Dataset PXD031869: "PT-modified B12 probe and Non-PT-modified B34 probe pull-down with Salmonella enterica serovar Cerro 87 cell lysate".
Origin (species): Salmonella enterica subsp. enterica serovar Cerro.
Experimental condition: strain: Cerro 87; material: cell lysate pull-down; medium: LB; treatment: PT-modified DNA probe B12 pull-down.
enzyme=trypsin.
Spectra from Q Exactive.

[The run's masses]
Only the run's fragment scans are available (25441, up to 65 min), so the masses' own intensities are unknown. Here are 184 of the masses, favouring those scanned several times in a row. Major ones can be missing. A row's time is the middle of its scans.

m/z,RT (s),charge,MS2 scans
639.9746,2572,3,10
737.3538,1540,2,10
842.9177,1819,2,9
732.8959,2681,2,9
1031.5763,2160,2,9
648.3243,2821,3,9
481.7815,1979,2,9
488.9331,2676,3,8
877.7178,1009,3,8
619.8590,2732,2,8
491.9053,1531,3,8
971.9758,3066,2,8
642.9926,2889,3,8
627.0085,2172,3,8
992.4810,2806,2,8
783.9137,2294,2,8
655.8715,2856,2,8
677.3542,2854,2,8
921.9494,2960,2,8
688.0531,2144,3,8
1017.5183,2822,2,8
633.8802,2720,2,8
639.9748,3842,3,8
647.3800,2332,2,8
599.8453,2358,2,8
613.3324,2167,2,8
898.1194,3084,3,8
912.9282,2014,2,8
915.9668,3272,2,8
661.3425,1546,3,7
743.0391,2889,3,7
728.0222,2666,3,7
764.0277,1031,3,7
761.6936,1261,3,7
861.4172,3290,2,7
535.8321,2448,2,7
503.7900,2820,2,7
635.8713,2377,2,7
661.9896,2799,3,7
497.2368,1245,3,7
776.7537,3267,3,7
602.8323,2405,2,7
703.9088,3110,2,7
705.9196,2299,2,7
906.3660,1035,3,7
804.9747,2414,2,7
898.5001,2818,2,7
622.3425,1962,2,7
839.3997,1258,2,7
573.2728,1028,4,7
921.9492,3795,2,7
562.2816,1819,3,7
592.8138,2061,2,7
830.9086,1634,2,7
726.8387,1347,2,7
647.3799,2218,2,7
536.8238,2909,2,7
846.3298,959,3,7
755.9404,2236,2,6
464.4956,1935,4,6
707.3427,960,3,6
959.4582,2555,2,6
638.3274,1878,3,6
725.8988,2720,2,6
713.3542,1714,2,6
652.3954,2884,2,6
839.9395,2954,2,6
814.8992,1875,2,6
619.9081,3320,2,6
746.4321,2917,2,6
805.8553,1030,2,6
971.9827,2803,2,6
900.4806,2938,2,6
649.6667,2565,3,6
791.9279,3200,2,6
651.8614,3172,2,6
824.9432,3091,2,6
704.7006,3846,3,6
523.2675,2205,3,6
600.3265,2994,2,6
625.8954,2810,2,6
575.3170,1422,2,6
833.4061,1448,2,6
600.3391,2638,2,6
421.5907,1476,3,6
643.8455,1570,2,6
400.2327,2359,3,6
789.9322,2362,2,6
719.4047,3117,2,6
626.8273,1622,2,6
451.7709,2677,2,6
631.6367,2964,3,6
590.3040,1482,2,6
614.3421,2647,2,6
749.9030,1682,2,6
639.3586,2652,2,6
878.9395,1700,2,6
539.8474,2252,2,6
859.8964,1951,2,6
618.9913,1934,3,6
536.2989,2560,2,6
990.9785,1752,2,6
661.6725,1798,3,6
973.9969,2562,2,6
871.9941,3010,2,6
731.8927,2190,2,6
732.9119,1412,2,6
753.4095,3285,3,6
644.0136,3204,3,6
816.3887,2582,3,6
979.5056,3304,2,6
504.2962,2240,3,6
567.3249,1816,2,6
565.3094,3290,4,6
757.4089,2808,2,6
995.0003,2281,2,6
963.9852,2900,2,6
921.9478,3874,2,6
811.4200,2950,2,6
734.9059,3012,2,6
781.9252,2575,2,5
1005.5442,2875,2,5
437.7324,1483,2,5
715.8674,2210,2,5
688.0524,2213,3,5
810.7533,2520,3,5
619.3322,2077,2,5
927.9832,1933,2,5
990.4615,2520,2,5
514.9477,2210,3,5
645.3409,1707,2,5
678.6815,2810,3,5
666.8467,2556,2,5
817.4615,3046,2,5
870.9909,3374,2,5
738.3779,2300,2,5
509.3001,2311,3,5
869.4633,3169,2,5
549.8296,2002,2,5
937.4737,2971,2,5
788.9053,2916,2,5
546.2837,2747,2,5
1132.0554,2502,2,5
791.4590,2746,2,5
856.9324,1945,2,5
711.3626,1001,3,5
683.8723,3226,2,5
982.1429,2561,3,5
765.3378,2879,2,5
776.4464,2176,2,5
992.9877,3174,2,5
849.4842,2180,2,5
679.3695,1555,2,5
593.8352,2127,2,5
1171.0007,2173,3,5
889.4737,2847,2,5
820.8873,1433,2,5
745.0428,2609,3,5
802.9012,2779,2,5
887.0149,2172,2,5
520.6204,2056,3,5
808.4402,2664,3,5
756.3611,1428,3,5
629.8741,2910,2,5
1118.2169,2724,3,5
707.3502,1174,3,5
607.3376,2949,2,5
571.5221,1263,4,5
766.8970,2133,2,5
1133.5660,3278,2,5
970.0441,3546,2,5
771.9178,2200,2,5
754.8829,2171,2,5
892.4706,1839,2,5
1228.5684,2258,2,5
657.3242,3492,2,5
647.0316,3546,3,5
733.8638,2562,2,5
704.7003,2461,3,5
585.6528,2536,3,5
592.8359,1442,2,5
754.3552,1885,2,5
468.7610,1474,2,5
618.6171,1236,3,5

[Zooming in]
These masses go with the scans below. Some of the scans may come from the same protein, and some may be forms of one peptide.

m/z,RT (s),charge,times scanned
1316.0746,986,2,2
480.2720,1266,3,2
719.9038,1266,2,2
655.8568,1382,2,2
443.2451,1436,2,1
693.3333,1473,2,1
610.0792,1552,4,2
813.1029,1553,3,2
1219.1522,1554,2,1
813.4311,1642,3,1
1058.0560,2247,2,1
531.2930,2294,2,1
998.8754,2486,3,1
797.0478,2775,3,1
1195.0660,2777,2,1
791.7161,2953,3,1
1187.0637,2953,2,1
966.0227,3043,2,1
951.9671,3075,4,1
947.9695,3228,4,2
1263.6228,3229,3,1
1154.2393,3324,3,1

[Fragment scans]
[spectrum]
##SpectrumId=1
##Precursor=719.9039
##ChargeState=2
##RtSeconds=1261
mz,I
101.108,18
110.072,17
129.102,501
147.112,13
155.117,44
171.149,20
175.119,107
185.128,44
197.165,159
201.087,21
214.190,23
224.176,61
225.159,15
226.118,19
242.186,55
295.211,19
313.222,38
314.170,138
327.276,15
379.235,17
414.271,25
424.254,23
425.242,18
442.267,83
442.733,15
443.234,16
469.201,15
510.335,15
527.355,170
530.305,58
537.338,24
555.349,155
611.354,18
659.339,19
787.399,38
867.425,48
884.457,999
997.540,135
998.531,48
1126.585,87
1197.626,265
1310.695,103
Fragment assignments: y1 +R (175.119); y4 +NIQ (530.305); y5 +E (659.339); y6 +Q (787.399); y7 +P (884.457); y7^2+ (442.733); y8 +I (997.540); y9 +E (1126.585); y10 +A (1197.626); y11 +L (1310.695); b2 +KL (242.186); b3 +A (313.222); b4 +E (442.267); b5 +I (555.349); y7-17 (867.425); b2-18 (224.176); b2-17 (225.159); b3-18 (295.211); b4-18 (424.254); b4-17 (425.242); b5-18 (537.338); a1 (101.108); a2 (214.190); a4 (414.271); a5 (527.355); int(LA) (185.128); int(AE) (201.087); int(PQ) (226.118); int(LAE) (314.170); int(PQEN) (469.201); y7^2+ isotope (443.234)
Rank 1: KLAEIPQENIQR
Conf.: very high
From: guanosine-3',5'-bis(diphosphate) 3'-diphosphatase (spoT, A0A2T9Q998)

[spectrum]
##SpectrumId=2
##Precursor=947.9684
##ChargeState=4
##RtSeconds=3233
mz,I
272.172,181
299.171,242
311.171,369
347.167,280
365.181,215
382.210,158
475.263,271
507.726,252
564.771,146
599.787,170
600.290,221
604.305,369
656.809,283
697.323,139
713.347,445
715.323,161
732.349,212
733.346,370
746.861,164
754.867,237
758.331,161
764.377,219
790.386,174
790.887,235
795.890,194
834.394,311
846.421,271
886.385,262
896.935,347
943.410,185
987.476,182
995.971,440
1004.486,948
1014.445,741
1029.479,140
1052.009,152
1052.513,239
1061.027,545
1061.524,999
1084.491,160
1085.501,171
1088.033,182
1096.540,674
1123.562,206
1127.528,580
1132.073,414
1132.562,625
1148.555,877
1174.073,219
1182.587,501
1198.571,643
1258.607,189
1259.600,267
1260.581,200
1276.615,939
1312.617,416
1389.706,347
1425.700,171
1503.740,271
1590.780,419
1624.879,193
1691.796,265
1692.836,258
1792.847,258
Fragment assignments: y3 +DGR (347.167); y4 +K (475.263); y5 +E (604.305); y6 +E (733.346); y7 +T (834.394); y9 +LN (1061.524); y10 +S (1148.555); y11 +Q (1276.615); y12 +I (1389.706); y13 +N (1503.740); y14 +S (1590.780); y14^2+ (795.890); y15^2+ +T (846.421); y16 +T (1792.847); y16^2+ (896.935); y18^2+ +NT (1004.486); y19^2+ +I (1061.027); y20^2+ +A (1096.540); y21^2+ +A (1132.073); y22^2+ +T (1182.587); b6 (758.331); b7 +Q (886.385); b8 +G (943.410); b9 +A (1014.445); b9^2+ (507.726); b10 +L (1127.528); b11 +A (1198.571); b11^2+ (599.787); b12 +N (1312.617); b12^2+ (656.809); b13 +L (1425.700); b13^2+ (713.347); y11-18 (1258.607); y11-17 (1259.600); y18-17^2+ (995.971); y19-18^2+ (1052.009); y19-17^2+ (1052.513); y20-17^2+ (1088.033); y21-17^2+ (1123.562); y22-17^2+ (1174.073); b14-18^2+ (754.867); b15-18^2+ (790.386); b15-17^2+ (790.887); int(LAN) (299.171); b11^2+ isotope (600.290)
Rank 1: VEMFNHQGALANLTAAINTTTSNIQSLNTEEKDGR
Conf.: very high
From: guanosine-3',5'-bis(diphosphate) 3'-diphosphatase (spoT, A0A2T9Q998)

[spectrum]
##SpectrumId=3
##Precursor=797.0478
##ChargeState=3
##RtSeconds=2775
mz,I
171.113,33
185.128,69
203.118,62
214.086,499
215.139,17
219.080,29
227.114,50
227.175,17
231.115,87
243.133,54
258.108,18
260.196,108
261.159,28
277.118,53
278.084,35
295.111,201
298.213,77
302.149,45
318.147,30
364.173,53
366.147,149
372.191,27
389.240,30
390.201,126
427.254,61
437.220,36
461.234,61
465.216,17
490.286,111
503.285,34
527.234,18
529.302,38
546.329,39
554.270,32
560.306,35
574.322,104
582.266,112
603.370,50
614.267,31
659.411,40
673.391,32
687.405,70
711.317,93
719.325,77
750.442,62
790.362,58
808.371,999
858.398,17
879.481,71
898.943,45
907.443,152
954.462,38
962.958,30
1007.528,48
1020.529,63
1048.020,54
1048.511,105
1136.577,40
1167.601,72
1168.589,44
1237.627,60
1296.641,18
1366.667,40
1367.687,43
Fragment assignments: y2 +IK (260.196); y3 +E (389.240); y4 +T (490.286); y5 +I (603.370); y6 +F (750.442); y7 +E (879.481); y8 +Q (1007.528); y9 +E (1136.577); y10 +T (1237.627); y11 +E (1366.667); y15^2+ (962.958); y17^2+ +AV (1048.020); b2 +FM[Oxidation] (295.111); b3 +A (366.147); b4 +V (465.216); b3-64 (302.149); a4 (437.220); int(M[Oxidation]AV) (318.147); int(EFI-18) (372.191); int(EFI) (390.201)
Rank 1: FM[Oxidation]AVEWDKETEQEFITEIK
Conf.: very high
From: guanosine-3',5'-bis(diphosphate) 3'-diphosphatase (spoT, A0A2T9Q998)

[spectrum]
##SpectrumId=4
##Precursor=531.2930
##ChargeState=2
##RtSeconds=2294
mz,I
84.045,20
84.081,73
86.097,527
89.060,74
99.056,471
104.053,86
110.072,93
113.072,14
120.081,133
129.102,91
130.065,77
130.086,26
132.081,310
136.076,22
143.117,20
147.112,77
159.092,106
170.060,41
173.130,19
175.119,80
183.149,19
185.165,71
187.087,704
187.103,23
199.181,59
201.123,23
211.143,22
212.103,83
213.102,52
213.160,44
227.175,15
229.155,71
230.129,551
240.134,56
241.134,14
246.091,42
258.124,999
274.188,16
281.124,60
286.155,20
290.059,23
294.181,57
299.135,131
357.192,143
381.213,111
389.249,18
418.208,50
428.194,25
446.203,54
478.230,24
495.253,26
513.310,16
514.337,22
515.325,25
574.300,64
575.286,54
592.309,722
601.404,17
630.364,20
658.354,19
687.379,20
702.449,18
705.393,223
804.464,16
Fragment assignments: y1 +K (147.112); y2 +F (294.181); y3 +S (381.213); y4 +N (495.253); y5 +P (592.309); y6 +L (705.393); y7 +V (804.464); b2 +AW (258.124); b3 +V (357.192); y1-18 (129.102); y1-17 (130.086); y4-17 (478.230); y5-18 (574.300); y5-17 (575.286); y6-18 (687.379); a2 (230.129); int(LP-28) (183.149); int(VL-28) (185.165); int(LP) (211.143); int(PN) (212.103); int(VL) (213.160); int(PNS-18) (281.124); int(WV) (286.155); int(PNS) (299.135); int(PNSF) (446.203); K-17 immonium (84.081); L/I immonium (86.097); F immonium (120.081); W immonium (159.092)
Rank 1: AWVLPNSFK
Conf.: very high
From: Lipopolysaccharide heptosyltransferase 2 (waaF, P37421)

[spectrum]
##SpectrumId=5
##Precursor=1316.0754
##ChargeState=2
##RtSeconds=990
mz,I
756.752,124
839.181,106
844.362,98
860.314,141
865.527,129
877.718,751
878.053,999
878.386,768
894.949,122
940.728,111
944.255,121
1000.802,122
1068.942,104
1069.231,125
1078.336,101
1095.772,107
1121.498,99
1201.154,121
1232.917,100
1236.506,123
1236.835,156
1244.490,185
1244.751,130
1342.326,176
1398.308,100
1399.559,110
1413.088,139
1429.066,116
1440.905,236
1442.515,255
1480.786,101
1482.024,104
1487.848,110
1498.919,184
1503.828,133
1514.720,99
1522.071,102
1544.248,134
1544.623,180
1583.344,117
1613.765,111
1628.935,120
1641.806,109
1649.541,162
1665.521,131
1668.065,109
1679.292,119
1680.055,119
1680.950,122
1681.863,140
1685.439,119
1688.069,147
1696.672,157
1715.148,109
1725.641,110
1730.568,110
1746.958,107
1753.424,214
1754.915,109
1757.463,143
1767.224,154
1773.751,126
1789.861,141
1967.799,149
Fragment assignments: none made
Rank 1: unidentified

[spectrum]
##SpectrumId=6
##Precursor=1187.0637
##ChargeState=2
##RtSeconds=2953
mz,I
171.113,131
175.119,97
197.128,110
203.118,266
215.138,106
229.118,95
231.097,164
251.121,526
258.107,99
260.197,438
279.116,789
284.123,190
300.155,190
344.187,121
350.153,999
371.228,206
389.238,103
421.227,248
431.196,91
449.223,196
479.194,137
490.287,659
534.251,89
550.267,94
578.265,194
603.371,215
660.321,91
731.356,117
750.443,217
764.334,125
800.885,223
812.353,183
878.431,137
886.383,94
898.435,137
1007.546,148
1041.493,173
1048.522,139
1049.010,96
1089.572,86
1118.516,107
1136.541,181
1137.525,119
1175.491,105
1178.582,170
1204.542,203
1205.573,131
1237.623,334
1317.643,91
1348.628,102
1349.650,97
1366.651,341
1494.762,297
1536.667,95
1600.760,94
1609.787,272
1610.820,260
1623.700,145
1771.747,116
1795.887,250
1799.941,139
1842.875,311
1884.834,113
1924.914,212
Relative to scan 3, the neutral mass is about 16.01 Da lighter. Recurring here: scan 3's y2, y3, y4, y5, y6, y8, y10 and y11.
Fragment assignments: y2 +IK (260.197); y3 +E (389.238); y4 +T (490.287); y5 +I (603.371); y6 +F (750.443); y8 +QE (1007.546); y10 +TE (1237.623); y11 +E (1366.651); y12 +K (1494.762); y13 +D (1609.787); y14 +W (1795.887); y14^2+ (898.435); y15 +E (1924.914); b2 +FM (279.116); b3 +A (350.153); b4 +V (449.223); b5 +E (578.265); b6 +W (764.334); b13 (1623.700); b13^2+ (812.353); y3-18 (371.228); y11-17 (1349.650); b9-18 (1118.516); a2 (251.121); a4 (421.227); a5 (550.267); int(AV) (171.113); int(IT-18) (197.128); int(IT) (215.138); int(VE) (229.118); int(ET) (231.097); int(EQ) (258.107); int(AVE) (300.155); int(MAVE) (431.196)
Rank 1: FMAVEWDKETEQEFITEIK
Conf.: very high
From: guanosine-3',5'-bis(diphosphate) 3'-diphosphatase (spoT, A0A2T9Q998)

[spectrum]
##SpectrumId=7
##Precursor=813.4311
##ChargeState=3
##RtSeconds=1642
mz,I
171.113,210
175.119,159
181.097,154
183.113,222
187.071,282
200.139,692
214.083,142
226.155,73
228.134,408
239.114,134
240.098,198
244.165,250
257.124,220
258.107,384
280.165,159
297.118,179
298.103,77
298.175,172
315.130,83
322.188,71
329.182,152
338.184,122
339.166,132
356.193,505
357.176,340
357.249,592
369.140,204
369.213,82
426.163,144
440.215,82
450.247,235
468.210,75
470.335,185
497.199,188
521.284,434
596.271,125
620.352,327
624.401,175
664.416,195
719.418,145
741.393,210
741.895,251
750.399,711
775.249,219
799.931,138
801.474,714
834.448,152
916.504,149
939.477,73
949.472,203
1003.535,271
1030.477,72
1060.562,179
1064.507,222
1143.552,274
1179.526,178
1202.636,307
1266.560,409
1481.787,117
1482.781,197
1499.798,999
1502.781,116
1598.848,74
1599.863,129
Fragment assignments: y3 +PIK (357.249); y4 +L (470.335); y6 +GH (664.416); y7 +H (801.474); y8 +N[Deamidated] (916.504); y9 +S (1003.535); y11 +AQ (1202.636); y14 +PTV (1499.798); y14^2+ (750.399); y15 +V (1598.848); y15^2+ (799.931); b2 +NL (228.134); b3 +Q (356.193); b9 (939.477); y8-17^2+ (450.247); y14-18 (1481.787); y14-17 (1482.781); y14-18^2+ (741.393); y14-17^2+ (741.895); b3-18 (338.184); b3-17 (339.166); a2 (200.139); int(AV) (171.113); int(GE) (187.071); int(GEA-18) (240.098); int(QQ) (257.124); int(GEA) (258.107); int(VPT-18) (280.165); int(QGE-18) (297.118); int(VPT) (298.175); int(QGE) (315.130); int(GEAV) (357.176); int(PTVA) (369.213); y15 isotope (1599.863)
Rank 1: NLQQGEAVVPTVAQSN[Deamidated]HGHLPIK
Conf.: very high
From: guanosine-3',5'-bis(diphosphate) 3'-diphosphatase (spoT, A0A2T9Q998)

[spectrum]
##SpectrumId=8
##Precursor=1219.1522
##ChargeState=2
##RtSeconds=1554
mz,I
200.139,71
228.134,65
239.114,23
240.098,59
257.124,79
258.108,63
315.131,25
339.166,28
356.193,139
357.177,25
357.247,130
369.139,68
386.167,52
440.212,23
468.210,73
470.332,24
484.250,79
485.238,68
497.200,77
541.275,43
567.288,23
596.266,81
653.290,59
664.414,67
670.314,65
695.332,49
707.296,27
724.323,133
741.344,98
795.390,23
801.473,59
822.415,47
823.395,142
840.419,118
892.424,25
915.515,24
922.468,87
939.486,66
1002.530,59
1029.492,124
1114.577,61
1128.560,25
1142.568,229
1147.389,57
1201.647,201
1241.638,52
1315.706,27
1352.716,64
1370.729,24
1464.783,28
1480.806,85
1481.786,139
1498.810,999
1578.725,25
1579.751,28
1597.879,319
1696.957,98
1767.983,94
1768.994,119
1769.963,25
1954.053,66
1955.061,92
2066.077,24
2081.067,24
Relative to scan 7, the neutral mass is about 0.98 Da lighter. Recurring here: that scan's b2, b3, b9, y3, y4, y6 and y7. Moved by the same mass: scan 7's y8 to 915.515, y11 to 1201.647, y14 to 1498.810, y15 to 1597.879.
Fragment assignments: y3 +PIK (357.247); y4 +L (470.332); y6 +GH (664.414); y7 +H (801.473); y8 +N (915.515); y11 +AQS (1201.647); y14 +PTV (1498.810); y15 +V (1597.879); y16 +V (1696.957); y17 +A (1767.983); y19 +GE (1954.053); b2 +NL (228.134); b3 +Q (356.193); b4 +Q (484.250); b5 +G (541.275); b6 +E (670.314); b7 +A (741.344); b8 +V (840.419); b9 +V (939.486); b20 (2081.067); y14-18 (1480.806); y14-17 (1481.786); b3-17 (339.166); b6-17 (653.290); b7-17 (724.323); b8-18 (822.415); b8-17 (823.395); b9-17 (922.468); a2 (200.139); int(GEA-18) (240.098); int(QQ) (257.124); int(GEA) (258.108); int(QGE) (315.131); int(GEAV) (357.177); int(QGEA) (386.167); y17 isotope (1768.994); y19 isotope (1955.061)
Rank 1: NLQQGEAVVPTVAQSNHGHLPIK
Conf.: very high
From: guanosine-3',5'-bis(diphosphate) 3'-diphosphatase (spoT, A0A2T9Q998)

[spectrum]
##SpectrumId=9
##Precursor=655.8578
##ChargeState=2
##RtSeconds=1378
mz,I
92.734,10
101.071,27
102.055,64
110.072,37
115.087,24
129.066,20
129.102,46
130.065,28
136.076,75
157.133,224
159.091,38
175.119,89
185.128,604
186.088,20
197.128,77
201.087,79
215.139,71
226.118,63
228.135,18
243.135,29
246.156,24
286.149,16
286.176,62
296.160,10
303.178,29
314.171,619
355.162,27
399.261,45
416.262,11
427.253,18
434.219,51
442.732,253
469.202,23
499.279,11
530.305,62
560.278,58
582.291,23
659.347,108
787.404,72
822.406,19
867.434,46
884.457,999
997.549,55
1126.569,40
Relative to scan 1, the neutral mass is about 128.09 Da lighter. Shared peaks include scan 1's y1, y4, y5, y6, y7, y7^2+ and y8. Moved by the same mass: scan 1's b3 to 185.128 (b2 here), b4 to 314.171 (b3 here), b5 to 427.253 (b4 here).
Fragment assignments: y1 +R (175.119); y2 +Q (303.178); y3 +I (416.262); y4 +N (530.305); y5 +E (659.347); y6 +Q (787.404); y7 +P (884.457); y7^2+ (442.732); y8 +I (997.549); y8^2+ (499.279); b2 +LA (185.128); b3 +E (314.171); b4 +I (427.253); y2-17 (286.149); y7-17 (867.434); y7-17^2+ (434.219); b3-18 (296.160); a2 (157.133); a3 (286.176); a4 (399.261); int(AE) (201.087); int(EI-28) (215.139); int(PQ) (226.118); int(NI) (228.135); int(EI) (243.135); int(PQE) (355.162); int(PQEN) (469.202); int(PQENI) (582.291); Q immonium (101.071); E immonium (102.055)
Rank 1: LAEIPQENIQR
Conf.: very high
From: guanosine-3',5'-bis(diphosphate) 3'-diphosphatase (spoT, A0A2T9Q998)

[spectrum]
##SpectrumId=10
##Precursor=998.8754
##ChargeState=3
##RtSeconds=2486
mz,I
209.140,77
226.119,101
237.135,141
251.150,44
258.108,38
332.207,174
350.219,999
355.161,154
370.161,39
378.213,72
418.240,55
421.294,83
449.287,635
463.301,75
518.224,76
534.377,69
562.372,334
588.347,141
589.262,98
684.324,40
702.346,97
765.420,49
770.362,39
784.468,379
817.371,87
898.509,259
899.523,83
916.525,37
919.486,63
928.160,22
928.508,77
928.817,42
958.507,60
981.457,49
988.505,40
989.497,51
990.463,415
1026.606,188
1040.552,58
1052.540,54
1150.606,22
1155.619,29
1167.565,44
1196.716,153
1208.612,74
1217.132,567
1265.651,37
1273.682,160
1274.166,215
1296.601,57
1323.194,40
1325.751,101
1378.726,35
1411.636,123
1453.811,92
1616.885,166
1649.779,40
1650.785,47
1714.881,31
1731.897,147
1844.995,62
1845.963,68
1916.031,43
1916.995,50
Fragment assignments: y4 (418.240); y6 +GL (588.347); y8 +PV (784.468); y9 +N (898.509); y10 +K (1026.606); y12 +GI (1196.716); y13 +E (1325.751); y14 +Q (1453.811); y15 +Y (1616.885); y16 +D (1731.897); y17 +I (1844.995); y18 +A (1916.031); y18^2+ (958.507); y22^2+ (1217.132); y23^2+ +I (1273.682); y24^2+ +V (1323.194); y25^3+ +H (928.160); b3 +VLH (350.219); b4 +V (449.287); b5 +I (562.372); b8 +PQE (916.525); b10 +YA (1150.606); b12 +ID (1378.726); y16-17 (1714.881); y22-17^2+ (1208.612); b3-18 (332.207); b18-17^2+ (1040.552); a4 (421.294); a5 (534.377); int(HV-28) (209.140); int(PQ) (226.119); int(HV) (237.135); int(LH) (251.150); int(QE) (258.108); int(PQE) (355.161); int(LHVI) (463.301); int(PQEY) (518.224); int(PQEYA) (589.262); int(PQEYAI) (702.346)
Rank 1: VLHVIPQEYAIDYQEGIKNPVGLSGVR
Conf.: very high
From: Cell division protein FtsA (ftsA, A0A2T9Q7S7)

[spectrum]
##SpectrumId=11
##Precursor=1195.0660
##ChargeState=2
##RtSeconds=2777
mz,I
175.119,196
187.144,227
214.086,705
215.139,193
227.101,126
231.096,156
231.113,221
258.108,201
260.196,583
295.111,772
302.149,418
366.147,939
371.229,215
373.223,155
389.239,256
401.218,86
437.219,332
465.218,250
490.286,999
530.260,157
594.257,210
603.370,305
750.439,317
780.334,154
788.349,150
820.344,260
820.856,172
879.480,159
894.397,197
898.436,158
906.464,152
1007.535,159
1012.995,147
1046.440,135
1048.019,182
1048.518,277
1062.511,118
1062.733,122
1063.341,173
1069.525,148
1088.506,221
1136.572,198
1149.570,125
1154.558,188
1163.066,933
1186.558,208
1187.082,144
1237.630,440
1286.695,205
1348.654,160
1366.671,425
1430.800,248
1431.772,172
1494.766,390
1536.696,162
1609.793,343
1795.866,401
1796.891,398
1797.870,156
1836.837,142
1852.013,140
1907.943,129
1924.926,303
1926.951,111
The same neutral mass as scan 3, at another charge and at about the same time. The peaks in common include that scan's y5, y6, y7, y8, y9, y10, y11 and y17^2+.
Fragment assignments: y2 +IK (260.196); y3 +E (389.239); y4 +T (490.286); y5 +I (603.370); y6 +F (750.439); y7 +E (879.480); y8 +Q (1007.535); y9 +E (1136.572); y10 +T (1237.630); y11 +E (1366.671); y12 +K (1494.766); y13 +D (1609.793); y14 +W (1795.866); y14^2+ (898.436); y15 +E (1924.926); y17^2+ +AV (1048.019); b2 +FM[Oxidation] (295.111); b3 +A (366.147); b4 +V (465.218); b5 +E (594.257); b6 +W (780.334); b13^2+ (820.344); y3-18 (371.229); y11-18 (1348.654); b2-64 (231.113); b3-64 (302.149); b4-64 (401.218); b5-64 (530.260); b9-64 (1088.506); a4 (437.219); p-64^2+ (1163.066); p-17^2+ (1186.558); int(IT-28) (187.144); int(IT) (215.139); int(ET) (231.096); int(EQ) (258.108); y17^2+ isotope (1048.518)
Rank 1: FM[Oxidation]AVEWDKETEQEFITEIK
Conf.: very high
From: guanosine-3',5'-bis(diphosphate) 3'-diphosphatase (spoT, A0A2T9Q998)

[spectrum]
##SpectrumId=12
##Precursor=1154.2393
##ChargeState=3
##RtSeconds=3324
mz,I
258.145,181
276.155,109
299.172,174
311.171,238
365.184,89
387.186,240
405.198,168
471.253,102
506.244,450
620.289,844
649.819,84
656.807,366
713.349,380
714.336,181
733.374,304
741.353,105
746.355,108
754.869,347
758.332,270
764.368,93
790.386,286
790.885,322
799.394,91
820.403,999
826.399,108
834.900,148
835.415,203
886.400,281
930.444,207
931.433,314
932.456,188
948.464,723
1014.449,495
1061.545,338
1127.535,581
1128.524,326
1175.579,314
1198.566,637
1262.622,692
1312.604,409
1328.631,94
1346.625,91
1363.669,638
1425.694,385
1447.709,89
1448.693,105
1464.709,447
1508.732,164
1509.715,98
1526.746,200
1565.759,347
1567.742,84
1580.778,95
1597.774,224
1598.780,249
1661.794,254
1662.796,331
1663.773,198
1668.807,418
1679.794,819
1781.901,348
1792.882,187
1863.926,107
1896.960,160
Compared with scan 2, this peptide measures about 328.15 Da lighter. Recurring here: that scan's b7, b9, b10, b11, b12, b12^2+, b13 and b13^2+. Shifted by that mass: scan 2's y5 to 276.155 (y2 here), y6 to 405.198 (y3 here), y7 to 506.244 (y4 here), y9 to 733.374 (y6 here), y10 to 820.403 (y7 here).
Fragment assignments: y2 +EK (276.155); y3 +E (405.198); y4 +T (506.244); y5 +N (620.289); y6 +L (733.374); y7 +S (820.403); y8 +Q (948.464); y9 +I (1061.545); y10 +N (1175.579); y11 +S (1262.622); y12 +T (1363.669); y13 +T (1464.709); y14 +T (1565.759); y15 +N (1679.794); y16 +I (1792.882); y17 +A (1863.926); y17^2+ (932.456); b6 (758.332); b7 +Q (886.400); b9 +GA (1014.449); b10 +L (1127.535); b11 +A (1198.566); b12 +N (1312.604); b12^2+ (656.807); b13 +L (1425.694); b13^2+ (713.349); b14 +T (1526.746); b15 +A (1597.774); b15^2+ (799.394); b16 +A (1668.807); b16^2+ (834.900); b17 +I (1781.901); y2-18 (258.145); y3-18 (387.186); y8-18 (930.444); y8-17 (931.433); y12-17 (1346.625); y13-17 (1447.709); y15-18 (1661.794); y15-17 (1662.796); b14-18 (1508.732); b14-17 (1509.715); b14-18^2+ (754.869); b15-18^2+ (790.386); b15-17^2+ (790.885); b16-17^2+ (826.399); int(LAN) (299.172); b15 isotope (1598.780)
Rank 1: VEMFNHQGALANLTAAINTTTSNIQSLNTEEK
Conf.: very high
From: guanosine-3',5'-bis(diphosphate) 3'-diphosphatase (spoT, A0A2T9Q998)

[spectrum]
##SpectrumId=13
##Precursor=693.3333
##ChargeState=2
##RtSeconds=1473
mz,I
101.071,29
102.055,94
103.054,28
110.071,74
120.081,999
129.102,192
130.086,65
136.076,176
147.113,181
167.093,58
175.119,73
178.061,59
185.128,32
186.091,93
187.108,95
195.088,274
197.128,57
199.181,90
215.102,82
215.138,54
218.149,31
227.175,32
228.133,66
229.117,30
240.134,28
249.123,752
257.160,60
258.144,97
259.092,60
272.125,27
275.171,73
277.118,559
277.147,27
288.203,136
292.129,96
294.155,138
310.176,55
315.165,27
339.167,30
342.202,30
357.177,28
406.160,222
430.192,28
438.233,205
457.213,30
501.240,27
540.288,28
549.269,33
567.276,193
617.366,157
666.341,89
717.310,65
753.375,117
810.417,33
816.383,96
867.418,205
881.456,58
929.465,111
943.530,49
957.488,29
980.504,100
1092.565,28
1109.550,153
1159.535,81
Fragment assignments: y1 +K (147.113); y2 +Q (275.171); y3 +Y (438.233); y4 +E (567.276); y5 +V (666.341); y6 +S (753.375); y7 +N (867.418); y8 +L (980.504); y9 +E (1109.550); b2 +FE (277.118); b3 +E (406.160); y1-18 (129.102); y1-17 (130.086); y2-18 (257.160); y2-17 (258.144); y4-18 (549.269); a2 (249.123); int(SV) (187.108); int(LN) (228.133); int(VE) (229.117); int(EE) (259.092); int(YQ) (292.129); int(LNS) (315.165); int(NSVE) (430.192); Q immonium (101.071); E immonium (102.055); F immonium (120.081); Y immonium (136.076)
Rank 1: FEELNSVEYQK
Conf.: very high
From: Energy-dependent translational throttle protein EttA (ettA, A0A2T9QDU4)
Probably mixed in: LADGVLVTDDNPR (2+, m/z 692.86): y1 (175.119); b2 (185.128); b4 (357.177); y4 (501.240); y6 (717.310); y7 (816.383); y8 (929.465)

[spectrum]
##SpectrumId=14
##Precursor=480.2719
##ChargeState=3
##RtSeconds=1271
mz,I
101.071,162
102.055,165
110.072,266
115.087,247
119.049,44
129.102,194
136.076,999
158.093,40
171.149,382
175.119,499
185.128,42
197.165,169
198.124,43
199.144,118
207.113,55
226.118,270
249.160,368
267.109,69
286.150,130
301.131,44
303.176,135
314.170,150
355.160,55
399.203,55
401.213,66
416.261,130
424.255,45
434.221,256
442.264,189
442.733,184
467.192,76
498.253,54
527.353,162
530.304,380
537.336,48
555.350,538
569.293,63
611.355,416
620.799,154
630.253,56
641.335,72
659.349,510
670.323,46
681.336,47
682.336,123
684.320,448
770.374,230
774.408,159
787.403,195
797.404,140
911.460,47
The same neutral mass as scan 1, in a different charge state and at about the same time. Shared peaks include that scan's b4, b5, y1, y4, y5, y6 and y7^2+.
Fragment assignments: y1 +R (175.119); y2 +Q (303.176); y3 +I (416.261); y4 +N (530.304); y5 +E (659.349); y6 +Q (787.403); y7^2+ +P (442.733); b4 (442.264); b5 +I (555.350); y1-17 (158.093); y2-17 (286.150); y5-18 (641.335); y6-17 (770.374); y7-17^2+ (434.221); b4-18 (424.255); b5-18 (537.336); a5 (527.353); int(LAE) (314.170); int(PQE) (355.160); Q immonium (101.071); E immonium (102.055)
Rank 1: KLAEIPQENIQR
Conf.: very high
From: guanosine-3',5'-bis(diphosphate) 3'-diphosphatase (spoT, A0A2T9Q998)

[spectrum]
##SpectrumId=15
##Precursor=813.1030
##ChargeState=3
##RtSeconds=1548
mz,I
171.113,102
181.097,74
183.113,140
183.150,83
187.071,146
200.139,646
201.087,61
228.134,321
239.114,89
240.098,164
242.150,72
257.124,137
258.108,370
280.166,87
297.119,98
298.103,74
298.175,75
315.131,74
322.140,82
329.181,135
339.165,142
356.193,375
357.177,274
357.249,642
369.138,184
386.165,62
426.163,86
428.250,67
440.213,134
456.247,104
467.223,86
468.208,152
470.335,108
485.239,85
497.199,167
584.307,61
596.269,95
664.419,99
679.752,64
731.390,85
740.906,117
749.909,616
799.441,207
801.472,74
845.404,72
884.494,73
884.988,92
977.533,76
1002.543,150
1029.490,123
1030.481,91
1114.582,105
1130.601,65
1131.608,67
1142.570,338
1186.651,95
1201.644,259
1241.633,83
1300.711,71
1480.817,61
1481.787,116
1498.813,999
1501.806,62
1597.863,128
The same neutral mass as scan 8, at another charge and at about the same time. The peaks in common include scan 8's b3, y3, y4, y6, y7, y11, y14 and y15.
Fragment assignments: y3 +PIK (357.249); y4 +L (470.335); y6 +GH (664.419); y7 +H (801.472); y9 +SN (1002.543); y10 +Q (1130.601); y11 +A (1201.644); y12 +V (1300.711); y14 +PT (1498.813); y14^2+ (749.909); y15 +V (1597.863); y15^2+ (799.441); y17^2+ +AV (884.494); y19^2+ +GE (977.533); b2 +NL (228.134); b3 +Q (356.193); y14-18 (1480.817); y14-17 (1481.787); y14-18^2+ (740.906); b3-17 (339.165); b4-17 (467.223); a2 (200.139); int(AV) (171.113); int(GE) (187.071); int(EA) (201.087); int(GEA-18) (240.098); int(LQ) (242.150); int(QQ) (257.124); int(GEA) (258.108); int(VPT-18) (280.166); int(QGE-18) (297.119); int(VPT) (298.175); int(QGE) (315.131); int(GEAV) (357.177); int(QGEA) (386.165); int(PTVAQS) (584.307); y17^2+ isotope (884.988); y10 isotope (1131.608)
Rank 1: NLQQGEAVVPTVAQSNHGHLPIK
Conf.: very high
From: guanosine-3',5'-bis(diphosphate) 3'-diphosphatase (spoT, A0A2T9Q998)

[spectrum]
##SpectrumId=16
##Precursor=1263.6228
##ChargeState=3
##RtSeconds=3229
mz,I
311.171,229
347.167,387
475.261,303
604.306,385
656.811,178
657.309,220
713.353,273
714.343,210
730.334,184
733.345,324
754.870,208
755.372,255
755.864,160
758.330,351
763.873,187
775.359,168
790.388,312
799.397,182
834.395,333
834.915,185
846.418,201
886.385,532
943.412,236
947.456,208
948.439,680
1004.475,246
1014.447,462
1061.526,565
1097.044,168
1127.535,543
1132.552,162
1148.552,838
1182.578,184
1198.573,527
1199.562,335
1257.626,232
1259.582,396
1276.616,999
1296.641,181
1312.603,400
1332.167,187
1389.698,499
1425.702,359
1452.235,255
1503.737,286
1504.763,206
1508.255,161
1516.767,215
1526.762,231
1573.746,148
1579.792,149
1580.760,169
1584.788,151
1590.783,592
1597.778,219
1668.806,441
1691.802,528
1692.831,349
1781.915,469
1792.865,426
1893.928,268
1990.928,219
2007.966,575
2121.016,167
The same neutral mass as scan 2, at another charge and at about the same time. Shared peaks include scan 2's y11, y12, y13, y14, y15^2+, y16, y18^2+ and y22^2+.
Fragment assignments: y3 +DGR (347.167); y4 +K (475.261); y5 +E (604.306); y6 +E (733.345); y7 +T (834.395); y8 +N (948.439); y9 +L (1061.526); y10 +S (1148.552); y11 +Q (1276.616); y12 +I (1389.698); y13 +N (1503.737); y14 +S (1590.783); y15 +T (1691.802); y15^2+ (846.418); y16 +T (1792.865); y17 +T (1893.928); y17^2+ (947.456); y18 +N (2007.966); y18^2+ (1004.475); y19 +I (2121.016); y22^2+ +TAA (1182.578); y28^2+ (1452.235); y30^2+ +HQ (1584.788); b6 (758.330); b7 +Q (886.385); b8 +G (943.412); b9 +A (1014.447); b10 +L (1127.535); b11 +A (1198.573); b12 +N (1312.603); b12^2+ (656.811); b13 +L (1425.702); b13^2+ (713.353); b14 +T (1526.762); b14^2+ (763.873); b15 +A (1597.778); b15^2+ (799.397); b16 +A (1668.806); b16^2+ (834.915); b17 +I (1781.915); y11-17 (1259.582); y14-17 (1573.746); y18-17 (1990.928); b14-18^2+ (754.870); b14-17^2+ (755.372); b15-18 (1579.792); b15-17 (1580.760); b15-18^2+ (790.388); a6 (730.334); p-18^3+ (1257.626); b12^2+ isotope (657.309)
Rank 1: VEMFNHQGALANLTAAINTTTSNIQSLNTEEKDGR
Conf.: very high
From: guanosine-3',5'-bis(diphosphate) 3'-diphosphatase (spoT, A0A2T9Q998)

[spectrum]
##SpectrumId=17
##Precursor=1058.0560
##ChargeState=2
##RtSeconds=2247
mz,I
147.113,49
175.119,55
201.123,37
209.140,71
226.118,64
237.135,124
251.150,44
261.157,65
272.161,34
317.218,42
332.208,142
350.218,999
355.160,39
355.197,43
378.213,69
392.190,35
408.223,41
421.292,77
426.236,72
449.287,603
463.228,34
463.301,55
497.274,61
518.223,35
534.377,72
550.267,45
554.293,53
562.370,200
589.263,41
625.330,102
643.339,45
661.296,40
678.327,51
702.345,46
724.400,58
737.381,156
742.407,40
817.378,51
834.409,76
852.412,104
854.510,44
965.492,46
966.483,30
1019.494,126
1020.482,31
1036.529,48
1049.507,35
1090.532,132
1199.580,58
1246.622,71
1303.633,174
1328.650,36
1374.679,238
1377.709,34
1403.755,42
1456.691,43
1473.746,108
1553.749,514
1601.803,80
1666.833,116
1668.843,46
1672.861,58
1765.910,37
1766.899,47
Relative to scan 10, this peptide measures about 879.51 Da lighter. Shared peaks include scan 10's b3, b4 and b5. Shifted by that mass: scan 10's y12 to 317.218 (y3 here), y15 to 737.381 (y6 here), y17 to 965.492 (y8 here), y18 to 1036.529 (y9 here).
Fragment assignments: y1 +K (147.113); y3 +GI (317.218); y6 +YQE (737.381); y7 +D (852.412); y8 +I (965.492); y9 +A (1036.529); y12 +QEY (1456.691); y13 +P (1553.749); y14 +I (1666.833); y15 +V (1765.910); b3 +VLH (350.218); b4 +V (449.287); b5 +I (562.370); y9-17 (1019.494); b3-18 (332.208); a4 (421.292); a5 (534.377); int(HV-28) (209.140); int(PQ) (226.118); int(HV) (237.135); int(LH) (251.150); int(PQE) (355.160); int(LHVI) (463.301); int(PQEY) (518.223); int(PQEYA) (589.263); int(PQEYAI) (702.345); y15 isotope (1766.899)
Rank 1: VLHVIPQEYAIDYQEGIK
Conf.: very high
From: Cell division protein FtsA (ftsA, A0A2T9Q7S7)
Probably mixed in: SLATAAGAVAGGVAGQGVQSAMNK (2+, m/z 1058.55): b2 (201.123); y2 (261.157); b3 (272.161); y5 (550.267); b8 (643.339); y6 (678.327); b9 (742.407); y8 (834.409); y11 (1090.532); y13 (1246.622); y14 (1303.633); y15 (1374.679); y16 (1473.746); y18 (1601.803)

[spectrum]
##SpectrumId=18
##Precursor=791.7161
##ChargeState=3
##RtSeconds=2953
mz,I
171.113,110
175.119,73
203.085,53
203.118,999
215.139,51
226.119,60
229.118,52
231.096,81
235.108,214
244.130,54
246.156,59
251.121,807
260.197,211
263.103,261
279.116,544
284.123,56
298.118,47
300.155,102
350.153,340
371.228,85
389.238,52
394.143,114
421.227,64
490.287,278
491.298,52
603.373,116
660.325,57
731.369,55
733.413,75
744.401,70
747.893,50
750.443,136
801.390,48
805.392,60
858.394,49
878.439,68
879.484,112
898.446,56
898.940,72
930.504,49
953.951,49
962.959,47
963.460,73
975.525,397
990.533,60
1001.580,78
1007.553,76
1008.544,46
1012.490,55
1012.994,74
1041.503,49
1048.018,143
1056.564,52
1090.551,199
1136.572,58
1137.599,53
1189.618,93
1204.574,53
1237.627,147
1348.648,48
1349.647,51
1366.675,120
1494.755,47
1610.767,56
Same neutral mass as scan 6, in a different charge state and at about the same time. The peaks in common include that scan's y4, y5, y6, y8, y10, y11, y12 and y14^2+.
Fragment assignments: y2 +IK (260.197); y3 +E (389.238); y4 +T (490.287); y5 +I (603.373); y6 +F (750.443); y7 +E (879.484); y8 +Q (1007.553); y9 +E (1136.572); y10 +T (1237.627); y11 +E (1366.675); y12 +K (1494.755); y12^2+ (747.893); y13^2+ +D (805.392); y14^2+ +W (898.446); y15^2+ +E (962.959); y16^2+ +V (1012.490); y17^2+ +A (1048.018); b2 +FM (279.116); b3 +A (350.153); y3-18 (371.228); y6-17 (733.413); y8-17 (990.533); y11-18 (1348.648); y11-17 (1349.647); y15-18^2+ (953.951); a2 (251.121); int(AV) (171.113); int(MA) (203.085); int(IT) (215.139); int(VE) (229.118); int(ET) (231.096); int(DK) (244.130); int(AVE) (300.155); y15^2+ isotope (963.460); y16^2+ isotope (1012.994)
Rank 1: FMAVEWDKETEQEFITEIK
Conf.: very high
From: guanosine-3',5'-bis(diphosphate) 3'-diphosphatase (spoT, A0A2T9Q998)

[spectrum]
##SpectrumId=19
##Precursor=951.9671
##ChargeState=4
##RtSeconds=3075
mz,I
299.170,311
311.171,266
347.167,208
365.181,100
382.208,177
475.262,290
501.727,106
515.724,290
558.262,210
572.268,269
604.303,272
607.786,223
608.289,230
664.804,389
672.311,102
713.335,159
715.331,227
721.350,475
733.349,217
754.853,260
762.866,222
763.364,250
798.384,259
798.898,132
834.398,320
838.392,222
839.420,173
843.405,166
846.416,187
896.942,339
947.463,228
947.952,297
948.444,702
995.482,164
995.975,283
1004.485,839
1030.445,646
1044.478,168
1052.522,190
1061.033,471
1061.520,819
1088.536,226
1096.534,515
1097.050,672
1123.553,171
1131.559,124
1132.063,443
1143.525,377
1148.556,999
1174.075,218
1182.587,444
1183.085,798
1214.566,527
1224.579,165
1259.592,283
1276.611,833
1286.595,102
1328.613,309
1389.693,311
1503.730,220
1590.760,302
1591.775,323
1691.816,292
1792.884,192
Compared with scan 16, the neutral mass is about 15.99 Da heavier. Recurring here: scan 16's y13, y14, y15, y15^2+, y16, y17^2+, y18^2+ and y22^2+. Shifted by that mass, divided by the ion's charge: scan 16's b9 to 1030.445, b10 to 1143.525, b11 to 1214.566, b12 to 1328.613, b12^2+ to 664.804.
Fragment assignments: y3 +DGR (347.167); y4 +K (475.262); y5 +E (604.303); y6 +E (733.349); y7 +T (834.398); y8 +N (948.444); y9 +L (1061.520); y10 +S (1148.556); y11 +Q (1276.611); y12 +I (1389.693); y13 +N (1503.730); y14 +S (1590.760); y15 +T (1691.816); y15^2+ (846.416); y16 +T (1792.884); y16^2+ (896.942); y17^2+ +T (947.463); y18^2+ +N (1004.485); y19^2+ +I (1061.033); y20^2+ +A (1096.534); y21^2+ +A (1132.063); y22^2+ +T (1182.587); b9 (1030.445); b9^2+ (515.724); b10 +L (1143.525); b10^2+ (572.268); b11 +A (1214.566); b11^2+ (607.786); b12 +N (1328.613); b12^2+ (664.804); b13^2+ +L (721.350); y6-18 (715.331); y11-17 (1259.592); y18-18^2+ (995.482); y18-17^2+ (995.975); y19-17^2+ (1052.522); y21-17^2+ (1123.553); y22-17^2+ (1174.075); b14-18^2+ (762.866); b14-17^2+ (763.364); b15-18^2+ (798.384); b18-17^2+ (947.952); int(LAN) (299.170); b11^2+ isotope (608.289); y22^2+ isotope (1183.085); y14 isotope (1591.775)
Rank 1: VEM[Oxidation]FNHQGALANLTAAINTTTSNIQSLNTEEKDGR
Conf.: very high
From: guanosine-3',5'-bis(diphosphate) 3'-diphosphatase (spoT, A0A2T9Q998)

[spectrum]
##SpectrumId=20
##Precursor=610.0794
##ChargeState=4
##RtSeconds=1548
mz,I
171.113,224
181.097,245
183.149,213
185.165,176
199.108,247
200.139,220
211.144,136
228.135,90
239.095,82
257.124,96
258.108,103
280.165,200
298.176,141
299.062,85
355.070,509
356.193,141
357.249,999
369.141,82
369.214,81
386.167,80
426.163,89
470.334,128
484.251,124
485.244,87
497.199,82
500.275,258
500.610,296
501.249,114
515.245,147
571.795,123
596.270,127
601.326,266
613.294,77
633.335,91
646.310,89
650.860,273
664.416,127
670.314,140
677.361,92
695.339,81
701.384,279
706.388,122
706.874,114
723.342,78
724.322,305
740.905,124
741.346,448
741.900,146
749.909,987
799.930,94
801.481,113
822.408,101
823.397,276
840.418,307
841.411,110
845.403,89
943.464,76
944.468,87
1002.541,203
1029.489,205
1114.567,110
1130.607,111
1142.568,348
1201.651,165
The same neutral mass as scan 15, at another charge and at about the same time. The peaks in common include that scan's y3, y4, y6, y7, y9, y10, y11 and y14^2+.
Fragment assignments: y3 +PIK (357.249); y4 +L (470.334); y6 +GH (664.416); y7 +H (801.481); y9 +SN (1002.541); y10 +Q (1130.607); y11 +A (1201.651); y11^2+ (601.326); y12^2+ +V (650.860); y13^2+ +T (701.384); y14^2+ +P (749.909); y14^3+ (500.275); b2 +NL (228.135); b3 +Q (356.193); b4 +Q (484.251); b6 +GE (670.314); b7 +A (741.346); b8 +V (840.418); y14-18^2+ (740.905); b7-18 (723.342); b7-17 (724.322); b8-18 (822.408); b8-17 (823.397); a2 (200.139); int(AV) (171.113); int(PT-18) (181.097); int(LP-28) (183.149); int(PT) (199.108); int(LP) (211.144); int(QQ) (257.124); int(GEA) (258.108); int(VPT-18) (280.165); int(VPT) (298.176); int(PTVA) (369.214); int(QGEA) (386.167); y14^3+ isotope (500.610)
Rank 1: NLQQGEAVVPTVAQSNHGHLPIK
Conf.: very high
From: guanosine-3',5'-bis(diphosphate) 3'-diphosphatase (spoT, A0A2T9Q998)

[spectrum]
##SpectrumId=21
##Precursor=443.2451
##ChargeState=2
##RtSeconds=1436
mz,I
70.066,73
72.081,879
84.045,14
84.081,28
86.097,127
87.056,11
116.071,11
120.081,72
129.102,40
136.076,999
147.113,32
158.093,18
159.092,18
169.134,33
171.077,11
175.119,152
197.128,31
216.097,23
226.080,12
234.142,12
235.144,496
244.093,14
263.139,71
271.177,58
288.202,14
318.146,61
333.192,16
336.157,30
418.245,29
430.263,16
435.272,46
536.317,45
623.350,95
Fragment assignments: y1 +R (175.119); y2 +I (288.202); y3 +F (435.272); y4 +T (536.317); y5 +S (623.350); b2 +VY (263.139); y1-17 (158.093); y2-17 (271.177); y3-17 (418.245); a2 (235.144); int(STF-18) (318.146); int(STF) (336.157); V immonium (72.081); L/I immonium (86.097); F immonium (120.081); Y immonium (136.076)
Rank 1: VYSTFIR
Conf.: very high
From: guanosine-3',5'-bis(diphosphate) 3'-diphosphatase (spoT, A0A2T9Q998)

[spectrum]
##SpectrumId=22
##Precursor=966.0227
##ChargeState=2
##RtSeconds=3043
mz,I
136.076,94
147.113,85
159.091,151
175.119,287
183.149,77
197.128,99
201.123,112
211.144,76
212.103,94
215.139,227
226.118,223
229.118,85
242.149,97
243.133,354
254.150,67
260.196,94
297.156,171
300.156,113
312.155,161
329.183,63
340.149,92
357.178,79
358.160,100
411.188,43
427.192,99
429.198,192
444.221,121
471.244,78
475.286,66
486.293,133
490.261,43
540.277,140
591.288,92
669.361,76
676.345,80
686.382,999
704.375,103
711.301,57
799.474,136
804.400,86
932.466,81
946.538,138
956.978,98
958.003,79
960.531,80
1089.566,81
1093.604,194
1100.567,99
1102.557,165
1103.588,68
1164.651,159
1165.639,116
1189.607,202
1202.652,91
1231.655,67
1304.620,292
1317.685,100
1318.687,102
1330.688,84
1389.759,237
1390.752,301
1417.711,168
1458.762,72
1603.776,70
Fragment assignments: none made
Rank 1: no reliable match

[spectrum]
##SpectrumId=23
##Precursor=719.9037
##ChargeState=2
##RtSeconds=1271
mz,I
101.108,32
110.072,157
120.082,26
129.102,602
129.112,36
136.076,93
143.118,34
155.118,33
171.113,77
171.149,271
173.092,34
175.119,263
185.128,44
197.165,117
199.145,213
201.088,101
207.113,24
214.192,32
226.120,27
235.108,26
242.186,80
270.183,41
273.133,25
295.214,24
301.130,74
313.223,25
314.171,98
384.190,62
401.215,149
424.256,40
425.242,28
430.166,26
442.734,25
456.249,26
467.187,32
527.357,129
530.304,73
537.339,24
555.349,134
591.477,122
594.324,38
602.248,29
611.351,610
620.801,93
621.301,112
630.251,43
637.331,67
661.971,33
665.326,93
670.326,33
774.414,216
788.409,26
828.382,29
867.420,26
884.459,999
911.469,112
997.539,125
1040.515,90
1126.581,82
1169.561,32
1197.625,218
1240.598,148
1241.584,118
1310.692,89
Same precursor as scan 1 and at about the same time. Recurring here: that scan's y1, y4, y7, y7^2+, y8, y9, y10 and y11.
Fragment assignments: y1 +R (175.119); y4 +NIQ (530.304); y7 +PQE (884.459); y7^2+ (442.734); y8 +I (997.539); y9 +E (1126.581); y10 +A (1197.625); y11 +L (1310.692); b2 +KL (242.186); b3 +A (313.223); b5 +EI (555.349); y7-17 (867.420); b3-18 (295.214); b4-18 (424.256); b4-17 (425.242); b5-18 (537.339); a1 (101.108); a2 (214.192); a5 (527.357); int(LAE) (314.171); R immonium (129.112)
Rank 1: KLAEIPQENIQR
Conf.: very high
From: guanosine-3',5'-bis(diphosphate) 3'-diphosphatase (spoT, A0A2T9Q998)
Probably mixed in: VVAEEHYPLPER (2+, m/z 719.87): b2 (199.145); b3 (270.183); y3 (401.215); y5 (611.351); b6 (665.326); y6 (774.414); b7 (828.382); y7 (911.469); y8 (1040.515); y9 (1169.561); y10 (1240.598)

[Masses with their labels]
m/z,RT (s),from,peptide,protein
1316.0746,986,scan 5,not assigned,-
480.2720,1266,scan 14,KLAEIPQENIQR,spoT
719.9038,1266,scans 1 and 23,KLAEIPQENIQR,spoT
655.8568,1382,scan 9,LAEIPQENIQR,spoT
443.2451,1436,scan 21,VYSTFIR,spoT
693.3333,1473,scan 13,FEELNSVEYQK,ettA
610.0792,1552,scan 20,NLQQGEAVVPTVAQSNHGHLPIK,spoT
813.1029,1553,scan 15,NLQQGEAVVPTVAQSNHGHLPIK,spoT
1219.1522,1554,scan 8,NLQQGEAVVPTVAQSNHGHLPIK,spoT
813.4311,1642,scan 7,NLQQGEAVVPTVAQSN[Deamidated]HGHLPIK,spoT
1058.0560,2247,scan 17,VLHVIPQEYAIDYQEGIK,ftsA
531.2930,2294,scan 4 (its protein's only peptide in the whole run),AWVLPNSFK,waaF (rests on one peptide)
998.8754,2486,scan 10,VLHVIPQEYAIDYQEGIKNPVGLSGVR,ftsA
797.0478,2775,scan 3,FM[Oxidation]AVEWDKETEQEFITEIK,spoT
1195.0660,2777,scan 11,FM[Oxidation]AVEWDKETEQEFITEIK,spoT
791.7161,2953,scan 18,FMAVEWDKETEQEFITEIK,spoT
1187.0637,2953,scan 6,FMAVEWDKETEQEFITEIK,spoT
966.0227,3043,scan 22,not assigned,-
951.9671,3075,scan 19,VEM[Oxidation]FNHQGALANLTAAINTTTSNIQSLNTEEKDGR,spoT
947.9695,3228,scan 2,VEMFNHQGALANLTAAINTTTSNIQSLNTEEKDGR,spoT
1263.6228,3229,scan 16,VEMFNHQGALANLTAAINTTTSNIQSLNTEEKDGR,spoT
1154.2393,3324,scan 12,VEMFNHQGALANLTAAINTTTSNIQSLNTEEK,spoT

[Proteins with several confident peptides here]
- Scans 1, 2, 3, 6, 7, 8, 9, 11, 12, 14, 15, 16, 18, 19, 20, 21 and 23: 7 peptides of guanosine-3',5'-bis(diphosphate) 3'-diphosphatase (spoT, A0A2T9Q998). These scans cover residues 499-510, 540-562 and 613-673 of its 703 residues.
- Scans 10 and 17: 2 peptides of Cell division protein FtsA (ftsA, A0A2T9Q7S7). These scans cover residues 127-153 of its 420 residues.